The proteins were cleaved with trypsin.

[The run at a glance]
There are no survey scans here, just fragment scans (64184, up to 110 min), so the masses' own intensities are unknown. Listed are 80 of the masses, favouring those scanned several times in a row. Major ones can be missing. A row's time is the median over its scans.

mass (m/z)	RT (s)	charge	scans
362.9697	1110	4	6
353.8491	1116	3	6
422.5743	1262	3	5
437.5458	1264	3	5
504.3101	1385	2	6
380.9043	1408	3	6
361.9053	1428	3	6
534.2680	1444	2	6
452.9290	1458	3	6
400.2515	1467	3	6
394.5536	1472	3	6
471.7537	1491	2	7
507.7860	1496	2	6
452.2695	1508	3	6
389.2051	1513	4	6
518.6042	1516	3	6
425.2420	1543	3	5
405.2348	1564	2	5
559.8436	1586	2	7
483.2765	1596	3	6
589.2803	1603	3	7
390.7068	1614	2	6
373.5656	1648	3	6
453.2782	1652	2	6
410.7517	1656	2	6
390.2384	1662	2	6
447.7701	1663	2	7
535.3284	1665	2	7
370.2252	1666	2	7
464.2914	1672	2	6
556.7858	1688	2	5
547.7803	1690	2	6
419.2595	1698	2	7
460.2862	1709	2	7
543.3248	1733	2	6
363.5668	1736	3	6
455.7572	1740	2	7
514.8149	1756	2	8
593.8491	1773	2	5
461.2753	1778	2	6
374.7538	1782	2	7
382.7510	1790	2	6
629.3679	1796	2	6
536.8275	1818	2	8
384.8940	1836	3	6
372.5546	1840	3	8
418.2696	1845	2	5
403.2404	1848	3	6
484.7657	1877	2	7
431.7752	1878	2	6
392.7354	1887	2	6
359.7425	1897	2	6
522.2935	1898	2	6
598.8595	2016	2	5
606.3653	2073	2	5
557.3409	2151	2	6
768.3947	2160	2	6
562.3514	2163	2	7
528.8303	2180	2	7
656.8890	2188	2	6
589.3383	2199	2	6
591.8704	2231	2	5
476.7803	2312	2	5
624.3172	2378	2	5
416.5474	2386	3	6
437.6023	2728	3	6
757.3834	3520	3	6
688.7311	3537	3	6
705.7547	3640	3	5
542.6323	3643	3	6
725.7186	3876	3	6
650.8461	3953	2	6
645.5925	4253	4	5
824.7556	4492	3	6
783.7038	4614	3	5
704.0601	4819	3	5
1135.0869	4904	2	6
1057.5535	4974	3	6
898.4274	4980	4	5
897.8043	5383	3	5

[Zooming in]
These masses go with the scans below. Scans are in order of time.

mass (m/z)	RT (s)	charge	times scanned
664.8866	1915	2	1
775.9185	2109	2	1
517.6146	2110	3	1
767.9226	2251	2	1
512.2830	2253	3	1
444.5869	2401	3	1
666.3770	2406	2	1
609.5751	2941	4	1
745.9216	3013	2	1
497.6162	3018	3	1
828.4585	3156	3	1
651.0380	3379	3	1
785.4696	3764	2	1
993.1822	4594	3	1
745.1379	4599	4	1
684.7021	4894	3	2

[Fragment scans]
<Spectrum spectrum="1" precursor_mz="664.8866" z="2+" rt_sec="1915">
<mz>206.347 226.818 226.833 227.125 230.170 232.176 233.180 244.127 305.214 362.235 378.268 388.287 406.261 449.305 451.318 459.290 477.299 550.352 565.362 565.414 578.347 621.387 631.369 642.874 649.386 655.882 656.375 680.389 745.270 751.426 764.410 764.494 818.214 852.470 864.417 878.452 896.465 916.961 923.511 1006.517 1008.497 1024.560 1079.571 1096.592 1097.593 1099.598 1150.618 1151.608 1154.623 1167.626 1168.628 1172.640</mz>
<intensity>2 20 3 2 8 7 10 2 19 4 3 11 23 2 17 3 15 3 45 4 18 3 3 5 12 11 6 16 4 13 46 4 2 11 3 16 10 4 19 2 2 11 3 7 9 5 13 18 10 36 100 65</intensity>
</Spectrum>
Annotated peaks: 451.318 -> y1 +K(+304.21); 565.362 -> y2 +N; 680.389 -> y3 +D; 751.426 -> y4 +A; 852.470 -> y5 +T; 923.511 -> y6 +A; 406.261 -> b1 +(+304.21)-T; 477.299 -> b2 +A; 578.347 -> b3 +T; 649.386 -> b4 +A; 764.410 -> b5 +D; 878.452 -> b6 +N; 459.290 -> b2-H2O; 631.369 -> b4-H2O; 378.268 -> a1; 449.305 -> a2; 550.352 -> a3; 621.387 -> a4; 655.882 -> precursor-H2O++; 656.375 -> precursor-NH3++; 244.127 -> int(ATA); 305.214 -> intact tag
Proposed peptide: (+304.21)-TATADNK(+304.21)
Estimated probability: 0.99
Alternatives: -

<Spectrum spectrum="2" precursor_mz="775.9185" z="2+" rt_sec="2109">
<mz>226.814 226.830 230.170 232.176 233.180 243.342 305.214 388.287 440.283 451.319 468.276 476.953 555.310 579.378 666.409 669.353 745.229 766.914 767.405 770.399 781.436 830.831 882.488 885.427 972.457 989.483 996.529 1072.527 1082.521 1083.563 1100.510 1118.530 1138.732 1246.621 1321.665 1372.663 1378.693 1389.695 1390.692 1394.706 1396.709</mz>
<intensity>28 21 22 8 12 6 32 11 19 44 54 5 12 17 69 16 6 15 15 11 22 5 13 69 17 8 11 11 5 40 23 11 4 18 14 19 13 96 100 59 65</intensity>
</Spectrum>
Annotated peaks: 451.319 -> y1 +K(+304.21); 579.378 -> y2 +Q; 666.409 -> y3 +S; 781.436 -> y4 +D; 882.488 -> y5 +T; 996.529 -> y6 +N; 1083.563 -> y7 +S; 468.276 -> b1 +(+304.21)-Y; 555.310 -> b2 +S; 669.353 -> b3 +N; 770.399 -> b4 +T; 885.427 -> b5 +D; 972.457 -> b6 +S; 1100.510 -> b7 +Q; 440.283 -> a1; 1072.527 -> a7; 766.914 -> precursor-H2O++; 767.405 -> precursor-NH3++; 305.214 -> intact tag
Proposed peptide: (+304.21)-YSNTDSQK(+304.21)
Estimated probability: 0.99
Alternatives: -

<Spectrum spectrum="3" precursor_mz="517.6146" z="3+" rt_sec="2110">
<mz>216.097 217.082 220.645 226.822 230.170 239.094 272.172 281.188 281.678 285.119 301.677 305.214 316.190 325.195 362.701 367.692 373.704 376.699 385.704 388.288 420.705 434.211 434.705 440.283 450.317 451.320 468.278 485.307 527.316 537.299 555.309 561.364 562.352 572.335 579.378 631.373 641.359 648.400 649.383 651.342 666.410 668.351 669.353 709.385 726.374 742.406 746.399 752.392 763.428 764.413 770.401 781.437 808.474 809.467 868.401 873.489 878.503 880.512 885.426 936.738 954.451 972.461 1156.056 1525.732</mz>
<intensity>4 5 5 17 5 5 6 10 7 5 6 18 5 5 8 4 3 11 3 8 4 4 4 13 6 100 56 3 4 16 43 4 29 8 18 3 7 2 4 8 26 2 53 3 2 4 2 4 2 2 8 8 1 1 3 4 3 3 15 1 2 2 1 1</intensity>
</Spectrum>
The same neutral mass as scan 2, in a different charge state and at about the same time. Shared peaks include that scan's b3, b4, b5, b6, y1, y2, y3 and y4.
Annotated peaks: 451.320 -> y1 +K(+304.21); 579.378 -> y2 +Q; 666.410 -> y3 +S; 781.437 -> y4 +D; 468.278 -> b1 +(+304.21)-Y; 555.309 -> b2 +S; 669.353 -> b3 +N; 770.401 -> b4 +T; 885.426 -> b5 +D; 972.461 -> b6 +S; 561.364 -> y2-H2O; 562.352 -> y2-NH3; 281.678 -> y2-NH3++; 648.400 -> y3-H2O; 649.383 -> y3-NH3; 325.195 -> y3-NH3++; 763.428 -> y4-H2O; 764.413 -> y4-NH3; 537.299 -> b2-H2O; 651.342 -> b3-H2O; 752.392 -> b4-H2O; 868.401 -> b5-NH3; 954.451 -> b6-H2O; 440.283 -> a1; 527.316 -> a2; 641.359 -> a3; 742.406 -> a4; 216.097 -> int(NT); 217.082 -> int(TD); 305.214 -> intact tag
Proposed peptide: (+304.21)-YSNTDSQK(+304.21)
Estimated probability: 0.99
Alternatives: -

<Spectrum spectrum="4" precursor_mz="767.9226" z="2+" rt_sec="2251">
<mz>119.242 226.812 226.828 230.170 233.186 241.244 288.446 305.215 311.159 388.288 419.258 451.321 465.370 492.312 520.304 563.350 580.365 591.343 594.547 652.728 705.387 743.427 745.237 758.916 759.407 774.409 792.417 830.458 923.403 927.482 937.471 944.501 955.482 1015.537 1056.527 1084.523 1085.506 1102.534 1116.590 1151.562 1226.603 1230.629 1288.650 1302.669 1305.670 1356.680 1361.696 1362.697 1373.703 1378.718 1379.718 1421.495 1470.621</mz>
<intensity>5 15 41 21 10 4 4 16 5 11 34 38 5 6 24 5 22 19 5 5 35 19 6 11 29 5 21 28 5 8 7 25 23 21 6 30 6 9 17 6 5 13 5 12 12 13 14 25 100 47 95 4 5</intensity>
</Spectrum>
Annotated peaks: 451.321 -> y1 +K(+304.21); 580.365 -> y2 +E; 743.427 -> y3 +Y; 830.458 -> y4 +S; 944.501 -> y5 +N; 1015.537 -> y6 +A; 1116.590 -> y7 +T; 419.258 -> b1 +(+304.21)-N; 520.304 -> b2 +T; 591.343 -> b3 +A; 705.387 -> b4 +N; 792.417 -> b5 +S; 955.482 -> b6 +Y; 1084.523 -> b7 +E; 927.482 -> y5-NH3; 774.409 -> b5-H2O; 937.471 -> b6-H2O; 492.312 -> a2; 563.350 -> a3; 1056.527 -> a7; 758.916 -> precursor-H2O++; 759.407 -> precursor-NH3++; 305.215 -> intact tag
Proposed peptide: (+304.21)-NTANSYEK(+304.21)
Estimated probability: 0.99
Alternatives: -

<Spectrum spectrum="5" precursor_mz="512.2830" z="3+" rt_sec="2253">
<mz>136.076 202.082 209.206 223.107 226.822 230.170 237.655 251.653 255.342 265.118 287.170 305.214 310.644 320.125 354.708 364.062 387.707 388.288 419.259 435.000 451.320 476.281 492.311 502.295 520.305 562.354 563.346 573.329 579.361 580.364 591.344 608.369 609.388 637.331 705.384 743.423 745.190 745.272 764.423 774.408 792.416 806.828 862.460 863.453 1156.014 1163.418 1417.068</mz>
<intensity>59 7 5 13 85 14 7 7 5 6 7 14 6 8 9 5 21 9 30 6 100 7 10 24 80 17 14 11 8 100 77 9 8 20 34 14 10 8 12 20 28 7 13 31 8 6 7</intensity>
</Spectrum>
Same neutral mass as scan 4, at another charge and at about the same time. Shared peaks include that scan's b1, b2, b3, b4, b5, y1, y2 and y3.
Annotated peaks: 451.320 -> y1 +K(+304.21); 580.364 -> y2 +E; 743.423 -> y3 +Y; 419.259 -> b1 +(+304.21)-N; 520.305 -> b2 +T; 591.344 -> b3 +A; 705.384 -> b4 +N; 792.416 -> b5 +S; 562.354 -> y2-H2O; 502.295 -> b2-H2O; 573.329 -> b3-H2O; 774.408 -> b5-H2O; 492.311 -> a2; 563.346 -> a3; 764.423 -> a5; 202.082 -> int(NS); 136.076 -> Y immonium; 305.214 -> intact tag
Proposed peptide: (+304.21)-NTANSYEK(+304.21)
Estimated probability: 0.99
Alternatives: -

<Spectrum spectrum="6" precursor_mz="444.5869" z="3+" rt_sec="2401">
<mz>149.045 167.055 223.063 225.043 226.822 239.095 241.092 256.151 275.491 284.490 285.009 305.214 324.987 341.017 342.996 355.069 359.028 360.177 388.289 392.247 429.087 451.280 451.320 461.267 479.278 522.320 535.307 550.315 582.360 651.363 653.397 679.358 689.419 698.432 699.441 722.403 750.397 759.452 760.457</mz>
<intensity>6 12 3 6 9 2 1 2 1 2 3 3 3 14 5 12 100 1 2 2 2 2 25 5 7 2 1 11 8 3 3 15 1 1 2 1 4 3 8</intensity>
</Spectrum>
Annotated peaks: 451.320 -> y1 +K(+304.21); 582.360 -> y2 +M; 653.397 -> y3 +A; 392.247 -> b1 +(+304.21)-S; 479.278 -> b2 +S; 550.315 -> b3 +A; 679.358 -> b4 +E; 750.397 -> b5 +A; 461.267 -> b2-H2O; 451.280 -> a2; 522.320 -> a3; 651.363 -> a4; 722.403 -> a5; 305.214 -> intact tag
Proposed peptide: (+304.21)-SSAEAMK(+304.21)
Estimated probability: 0.99
Alternatives: -

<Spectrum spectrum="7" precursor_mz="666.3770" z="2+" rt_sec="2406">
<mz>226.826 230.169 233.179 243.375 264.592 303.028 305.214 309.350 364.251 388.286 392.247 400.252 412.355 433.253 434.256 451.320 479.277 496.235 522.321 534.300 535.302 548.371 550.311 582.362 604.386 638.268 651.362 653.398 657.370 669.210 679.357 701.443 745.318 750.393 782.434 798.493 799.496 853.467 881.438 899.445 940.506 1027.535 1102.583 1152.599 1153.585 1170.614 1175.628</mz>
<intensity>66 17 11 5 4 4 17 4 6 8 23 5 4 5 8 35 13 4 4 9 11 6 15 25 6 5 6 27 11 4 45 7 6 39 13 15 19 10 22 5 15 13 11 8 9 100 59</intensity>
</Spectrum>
The same neutral mass as scan 6, in a different charge state and at about the same time. Recurring here: scan 6's b1, b2, b3, b4, b5, y1, y2 and y3.
Annotated peaks: 451.320 -> y1 +K(+304.21); 582.362 -> y2 +M; 653.398 -> y3 +A; 782.434 -> y4 +E; 853.467 -> y5 +A; 940.506 -> y6 +S; 392.247 -> b1 +(+304.21)-S; 479.277 -> b2 +S; 550.311 -> b3 +A; 679.357 -> b4 +E; 750.393 -> b5 +A; 881.438 -> b6 +M; 364.251 -> a1; 522.321 -> a3; 651.362 -> a4; 657.370 -> precursor-H2O++; 305.214 -> intact tag
Proposed peptide: (+304.21)-SSAEAMK(+304.21)
Estimated probability: 0.99
Alternatives: -

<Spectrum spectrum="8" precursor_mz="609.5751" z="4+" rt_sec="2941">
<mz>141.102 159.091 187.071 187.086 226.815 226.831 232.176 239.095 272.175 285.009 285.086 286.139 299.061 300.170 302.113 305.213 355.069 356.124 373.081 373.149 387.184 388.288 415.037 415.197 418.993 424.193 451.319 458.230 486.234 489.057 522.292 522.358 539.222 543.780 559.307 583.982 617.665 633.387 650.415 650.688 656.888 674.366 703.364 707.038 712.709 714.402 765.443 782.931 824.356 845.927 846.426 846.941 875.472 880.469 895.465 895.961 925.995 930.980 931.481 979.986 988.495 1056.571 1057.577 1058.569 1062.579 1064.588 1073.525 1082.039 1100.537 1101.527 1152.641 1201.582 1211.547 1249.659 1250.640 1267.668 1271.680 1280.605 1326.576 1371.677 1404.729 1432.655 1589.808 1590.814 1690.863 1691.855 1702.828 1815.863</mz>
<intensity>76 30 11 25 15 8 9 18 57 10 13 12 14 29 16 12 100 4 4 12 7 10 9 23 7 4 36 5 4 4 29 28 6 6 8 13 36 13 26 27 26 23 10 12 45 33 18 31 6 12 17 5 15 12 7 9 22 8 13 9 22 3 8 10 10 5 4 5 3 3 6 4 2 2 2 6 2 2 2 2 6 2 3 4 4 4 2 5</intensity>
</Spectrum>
Annotated peaks: 451.319 -> y1 +K(+304.21); 522.358 -> y2 +A; 650.415 -> y3 +Q; 765.443 -> y4 +D; 880.469 -> y5 +D; 656.888 -> y6++ +K(+304.21); 714.402 -> y7++ +D; 782.931 -> y8++ +H; 522.292 -> y8+++; 875.472 -> y10++ +GQ; 583.982 -> y10+++; 925.995 -> y11++ +T; 617.665 -> y11+++; 650.688 -> y12+++ +V; 674.366 -> y13+++ +A; 712.709 -> y14+++ +D; 300.170 -> b2 +LW; 415.197 -> b3 +D; 486.234 -> b4 +A; 633.387 -> y3-NH3; 272.175 -> a2; 187.071 -> int(DA); 286.139 -> int(DAV); 302.113 -> int(WD); 373.149 -> int(WDA); 387.184 -> int(DAVT); 424.193 -> int(TGQH); 159.091 -> W immonium; 305.213 -> intact tag
Proposed peptide: LWDAVTGQHDK(+304.21)DDQAK(+304.21)
Estimated probability: 0.99
Alternatives: -

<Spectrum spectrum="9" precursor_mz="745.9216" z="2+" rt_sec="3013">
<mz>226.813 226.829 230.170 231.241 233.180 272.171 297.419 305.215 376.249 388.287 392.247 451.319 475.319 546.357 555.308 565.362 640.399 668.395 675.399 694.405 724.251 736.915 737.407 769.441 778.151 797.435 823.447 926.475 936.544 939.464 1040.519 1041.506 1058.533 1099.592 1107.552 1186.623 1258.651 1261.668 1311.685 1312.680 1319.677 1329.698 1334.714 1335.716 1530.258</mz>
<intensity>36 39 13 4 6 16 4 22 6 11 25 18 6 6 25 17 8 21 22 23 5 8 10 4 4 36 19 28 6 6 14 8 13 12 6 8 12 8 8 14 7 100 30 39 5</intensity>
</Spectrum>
Annotated peaks: 451.319 -> y1 +K(+304.21); 565.362 -> y2 +N; 694.405 -> y3 +E; 823.447 -> y4 +E; 1099.592 -> y6 +YL; 392.247 -> b1 +(+304.21)-S; 555.308 -> b2 +Y; 668.395 -> b3 +L; 797.435 -> b4 +E; 926.475 -> b5 +E; 1040.519 -> b6 +N; 640.399 -> a3; 769.441 -> a4; 736.915 -> precursor-H2O++; 737.407 -> precursor-NH3++; 305.215 -> intact tag
Proposed peptide: (+304.21)-SYLEENK(+304.21)
Estimated probability: 0.99
Alternatives: -

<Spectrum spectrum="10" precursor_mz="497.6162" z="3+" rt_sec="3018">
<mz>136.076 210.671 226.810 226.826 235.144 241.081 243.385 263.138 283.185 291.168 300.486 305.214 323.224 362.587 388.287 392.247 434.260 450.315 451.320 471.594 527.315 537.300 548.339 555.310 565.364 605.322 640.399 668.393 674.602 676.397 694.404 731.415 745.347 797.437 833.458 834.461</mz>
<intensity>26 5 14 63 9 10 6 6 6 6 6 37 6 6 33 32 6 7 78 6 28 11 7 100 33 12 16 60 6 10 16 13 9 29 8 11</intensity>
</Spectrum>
Same neutral mass as scan 9, in a different charge state and at about the same time. The peaks in common include that scan's b1, b2, b3, b4, y1, y2 and y3.
Annotated peaks: 451.320 -> y1 +K(+304.21); 565.364 -> y2 +N; 283.185 -> y2++; 694.404 -> y3 +E; 392.247 -> b1 +(+304.21)-S; 555.310 -> b2 +Y; 668.393 -> b3 +L; 797.437 -> b4 +E; 548.339 -> y2-NH3; 676.397 -> y3-H2O; 537.300 -> b2-H2O; 527.315 -> a2; 640.399 -> a3; 136.076 -> Y immonium; 305.214 -> intact tag
Proposed peptide: (+304.21)-SYLEENK(+304.21)
Estimated probability: 0.98
Alternatives: -

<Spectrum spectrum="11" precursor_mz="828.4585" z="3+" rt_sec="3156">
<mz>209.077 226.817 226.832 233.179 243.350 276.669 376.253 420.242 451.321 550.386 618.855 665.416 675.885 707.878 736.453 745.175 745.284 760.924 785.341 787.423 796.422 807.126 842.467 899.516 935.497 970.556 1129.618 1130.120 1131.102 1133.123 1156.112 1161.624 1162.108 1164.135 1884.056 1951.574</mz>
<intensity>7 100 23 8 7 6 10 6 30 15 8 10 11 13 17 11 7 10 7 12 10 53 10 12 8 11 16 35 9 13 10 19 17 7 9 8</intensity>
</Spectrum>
Annotated peaks: 451.321 -> y1 +K(+304.21); 550.386 -> y2 +V; 665.416 -> y3 +D; 736.453 -> y4 +A; 899.516 -> y5 +Y; 970.556 -> y6 +A; 376.253 -> b1 +(+304.21)-A; 707.878 -> b7++; 807.126 -> precursor-CH4SO+++; 796.422 -> int(M(+15.99)TK(+304.21)D)
Proposed peptide: (+304.21)-AEM(+15.99)TK(+304.21)DNVAYADVK(+304.21)
Estimated probability: 0.99
Alternatives: -

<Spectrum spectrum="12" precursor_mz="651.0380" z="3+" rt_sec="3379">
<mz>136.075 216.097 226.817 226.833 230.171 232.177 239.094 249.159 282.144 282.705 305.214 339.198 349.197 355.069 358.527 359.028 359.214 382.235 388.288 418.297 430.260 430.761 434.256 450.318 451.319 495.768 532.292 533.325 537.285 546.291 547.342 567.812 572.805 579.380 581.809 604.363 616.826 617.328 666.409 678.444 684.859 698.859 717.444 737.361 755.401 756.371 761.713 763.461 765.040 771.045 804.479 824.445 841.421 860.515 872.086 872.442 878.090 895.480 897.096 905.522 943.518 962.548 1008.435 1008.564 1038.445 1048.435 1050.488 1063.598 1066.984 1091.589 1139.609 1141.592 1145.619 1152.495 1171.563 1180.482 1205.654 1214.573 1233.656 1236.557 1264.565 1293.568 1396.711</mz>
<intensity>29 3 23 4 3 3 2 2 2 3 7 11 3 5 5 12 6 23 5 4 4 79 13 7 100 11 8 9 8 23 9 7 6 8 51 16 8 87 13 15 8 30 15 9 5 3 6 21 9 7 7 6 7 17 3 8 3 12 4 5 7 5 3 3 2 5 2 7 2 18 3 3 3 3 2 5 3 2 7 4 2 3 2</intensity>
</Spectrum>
Annotated peaks: 451.319 -> y1 +K(+304.21); 579.380 -> y2 +Q; 666.409 -> y3 +S; 763.461 -> y4 +P; 382.235 -> y4++; 860.515 -> y5 +P; 430.761 -> y5++; 434.256 -> b1 +(+304.21)-E; 547.342 -> b2 +I; 604.363 -> b3 +G; 717.444 -> b4 +L; 804.479 -> b5 +S; 905.522 -> b6 +T; 962.548 -> b7 +G; 1091.589 -> b8 +E; 1063.598 -> a8; 282.144 -> int(PPS); 305.214 -> intact tag
Proposed peptide: (+304.21)-EIGLSTGEPPSQK(+304.21)
Estimated probability: 0.99
Alternatives: -

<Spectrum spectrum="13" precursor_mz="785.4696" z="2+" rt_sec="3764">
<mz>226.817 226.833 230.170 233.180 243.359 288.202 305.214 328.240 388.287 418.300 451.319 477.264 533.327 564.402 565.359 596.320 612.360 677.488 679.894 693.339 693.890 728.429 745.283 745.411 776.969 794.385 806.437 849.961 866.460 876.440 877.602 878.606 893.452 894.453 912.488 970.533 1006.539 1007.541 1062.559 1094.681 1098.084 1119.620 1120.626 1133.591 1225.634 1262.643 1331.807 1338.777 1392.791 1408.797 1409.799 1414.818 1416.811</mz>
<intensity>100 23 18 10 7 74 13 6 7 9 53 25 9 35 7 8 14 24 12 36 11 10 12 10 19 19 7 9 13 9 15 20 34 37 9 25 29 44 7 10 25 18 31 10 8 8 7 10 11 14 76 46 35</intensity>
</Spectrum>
Annotated peaks: 451.319 -> y1 +K(+304.21); 564.402 -> y2 +L; 677.488 -> y3 +L; 877.602 -> y5 +TV; 477.264 -> b2 +(+304.21)-GD; 693.339 -> b4 +TD; 794.385 -> b5 +T; 893.452 -> b6 +V; 1006.539 -> b7 +L; 1119.620 -> b8 +L; 305.214 -> intact tag; 894.453 -> b6 13C
Proposed peptide: (+304.21)-GDTDTVLLK(+304.21)
Estimated probability: 0.99
Alternatives: -

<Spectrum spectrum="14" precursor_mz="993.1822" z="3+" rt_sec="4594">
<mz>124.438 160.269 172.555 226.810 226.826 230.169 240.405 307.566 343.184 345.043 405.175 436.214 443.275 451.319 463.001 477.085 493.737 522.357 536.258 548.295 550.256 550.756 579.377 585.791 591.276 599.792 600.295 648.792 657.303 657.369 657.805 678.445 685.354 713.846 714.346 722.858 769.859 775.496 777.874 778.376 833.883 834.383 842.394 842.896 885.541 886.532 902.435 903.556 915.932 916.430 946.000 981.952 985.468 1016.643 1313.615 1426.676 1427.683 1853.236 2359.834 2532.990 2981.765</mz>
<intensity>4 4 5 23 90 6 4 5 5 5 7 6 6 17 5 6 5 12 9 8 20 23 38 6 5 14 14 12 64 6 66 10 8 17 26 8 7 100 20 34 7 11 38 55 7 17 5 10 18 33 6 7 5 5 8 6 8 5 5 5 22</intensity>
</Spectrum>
Annotated peaks: 451.319 -> y1 +K(+304.21); 522.357 -> y2 +A; 579.377 -> y3 +G; 678.445 -> y4 +V; 775.496 -> y5 +P; 903.556 -> y6 +Q; 1016.643 -> y7 +I; 548.295 -> b3 +(+304.21)-GGE; 685.354 -> b4 +H; 343.184 -> b4++; 436.214 -> b6++ +AD; 985.468 -> b7 +N; 550.256 -> b8++ +N; 599.792 -> b9++ +V; 1313.615 -> b10 +D; 657.303 -> b10++; 1426.676 -> b11 +I; 713.846 -> b11++; 777.874 -> b12++ +Q; 842.394 -> b13++ +E; 915.932 -> b14++ +F; 886.532 -> y6-NH3; 591.276 -> b9-NH3++; 648.792 -> b10-NH3++; 833.883 -> b13-NH3++; 405.175 -> int(QEF); 550.756 -> b8++ 13C; 600.295 -> b9++ 13C; 657.805 -> b10++ 13C; 714.346 -> b11++ 13C; 778.376 -> b12++ 13C; 834.383 -> b13-NH3++ 13C; 842.896 -> b13++ 13C; 916.430 -> b14++ 13C; 1427.683 -> b11 13C
Proposed peptide: (+304.21)-GGEHADNNVDIQEFMIQPVGAK(+304.21)
Estimated probability: 0.99
Alternatives: -

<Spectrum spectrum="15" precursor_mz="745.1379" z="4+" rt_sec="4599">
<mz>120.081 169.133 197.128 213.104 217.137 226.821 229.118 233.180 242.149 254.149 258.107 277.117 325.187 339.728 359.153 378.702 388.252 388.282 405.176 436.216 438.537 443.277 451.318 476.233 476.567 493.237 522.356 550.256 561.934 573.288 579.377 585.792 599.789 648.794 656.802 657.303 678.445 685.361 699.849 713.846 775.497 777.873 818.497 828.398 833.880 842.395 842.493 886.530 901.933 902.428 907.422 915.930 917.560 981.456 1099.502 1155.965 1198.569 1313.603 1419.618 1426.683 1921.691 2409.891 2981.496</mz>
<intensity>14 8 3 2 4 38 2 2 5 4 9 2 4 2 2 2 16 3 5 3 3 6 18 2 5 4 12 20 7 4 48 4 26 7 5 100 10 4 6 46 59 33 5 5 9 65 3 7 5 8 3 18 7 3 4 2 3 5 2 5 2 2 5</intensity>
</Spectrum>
The same neutral mass as scan 14, in a different charge state and at about the same time. Recurring here: that scan's b12++, b13++, b14++, y1, y2, y3, y4 and y5.
Annotated peaks: 451.318 -> y1 +K(+304.21); 522.356 -> y2 +A; 579.377 -> y3 +G; 678.445 -> y4 +V; 339.728 -> y4++; 775.497 -> y5 +P; 388.252 -> y5++; 685.361 -> b4; 378.702 -> b5++ +A; 436.216 -> b6++ +D; 493.237 -> b7++ +N; 1099.502 -> b8 +N; 550.256 -> b8++; 1198.569 -> b9 +V; 599.789 -> b9++; 1313.603 -> b10 +D; 657.303 -> b10++; 1426.683 -> b11 +I; 713.846 -> b11++; 777.873 -> b12++ +Q; 842.395 -> b13++ +E; 915.930 -> b14++ +F; 981.456 -> b15++ +M; 886.530 -> y6-NH3; 648.794 -> b10-NH3++; 833.880 -> b13-NH3++; 907.422 -> b14-NH3++; 169.133 -> int(PV-CO); 197.128 -> int(PV); 229.118 -> int(DI); 242.149 -> int(IQ); 254.149 -> int(PVG); 258.107 -> int(QE); 277.117 -> int(EF); 325.187 -> int(QPV); 405.176 -> int(QEF); 120.081 -> F immonium
Proposed peptide: (+304.21)-GGEHADNNVDIQEFMIQPVGAK(+304.21)
Estimated probability: 0.99
Alternatives: -

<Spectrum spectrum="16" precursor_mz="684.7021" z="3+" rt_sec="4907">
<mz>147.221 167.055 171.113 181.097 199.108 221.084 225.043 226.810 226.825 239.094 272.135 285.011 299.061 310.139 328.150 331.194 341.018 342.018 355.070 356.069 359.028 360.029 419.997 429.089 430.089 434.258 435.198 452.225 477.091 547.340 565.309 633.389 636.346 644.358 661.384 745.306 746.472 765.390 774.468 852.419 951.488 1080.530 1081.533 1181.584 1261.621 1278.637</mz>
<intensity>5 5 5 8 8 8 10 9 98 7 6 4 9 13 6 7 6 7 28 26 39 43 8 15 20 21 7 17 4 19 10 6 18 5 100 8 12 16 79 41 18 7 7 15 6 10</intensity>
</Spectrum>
Annotated peaks: 452.225 -> y3 +YNR; 565.309 -> y4 +I; 636.346 -> y5 +A; 765.390 -> y6 +E; 852.419 -> y7 +S; 951.488 -> y8 +V; 1080.530 -> y9 +E; 1181.584 -> y10 +T; 1278.637 -> y11 +P; 434.258 -> b1 +(+304.21)-Q(+0.98); 547.340 -> b2 +I; 661.384 -> b3 +N; 774.468 -> b4 +L; 272.135 -> y2-NH3; 435.198 -> y3-NH3; 644.358 -> b3-NH3; 633.389 -> a3; 746.472 -> a4; 171.113 -> int(PT-CO); 181.097 -> int(PT-H2O); 199.108 -> int(PT); 310.139 -> int(PTE-H2O); 328.150 -> int(PTE); 1081.533 -> y9 13C
Proposed peptide: (+304.21)-Q(+0.98)INLPTEVSEAIYNR
Estimated probability: 0.99
Alternatives: -

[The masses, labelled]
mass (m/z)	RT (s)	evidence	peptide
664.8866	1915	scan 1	(+304.21)-TATADNK(+304.21)
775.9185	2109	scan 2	(+304.21)-YSNTDSQK(+304.21)
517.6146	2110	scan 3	(+304.21)-YSNTDSQK(+304.21)
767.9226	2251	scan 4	(+304.21)-NTANSYEK(+304.21)
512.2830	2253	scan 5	(+304.21)-NTANSYEK(+304.21)
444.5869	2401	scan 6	(+304.21)-SSAEAMK(+304.21)
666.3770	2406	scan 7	(+304.21)-SSAEAMK(+304.21)
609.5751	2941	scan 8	LWDAVTGQHDK(+304.21)DDQAK(+304.21)
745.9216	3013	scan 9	(+304.21)-SYLEENK(+304.21)
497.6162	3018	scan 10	(+304.21)-SYLEENK(+304.21)
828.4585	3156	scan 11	(+304.21)-AEM(+15.99)TK(+304.21)DNVAYADVK(+304.21)
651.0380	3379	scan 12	(+304.21)-EIGLSTGEPPSQK(+304.21)
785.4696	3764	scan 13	(+304.21)-GDTDTVLLK(+304.21)
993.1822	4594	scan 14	(+304.21)-GGEHADNNVDIQEFMIQPVGAK(+304.21)
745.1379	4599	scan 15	(+304.21)-GGEHADNNVDIQEFMIQPVGAK(+304.21)
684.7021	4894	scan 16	(+304.21)-Q(+0.98)INLPTEVSEAIYNR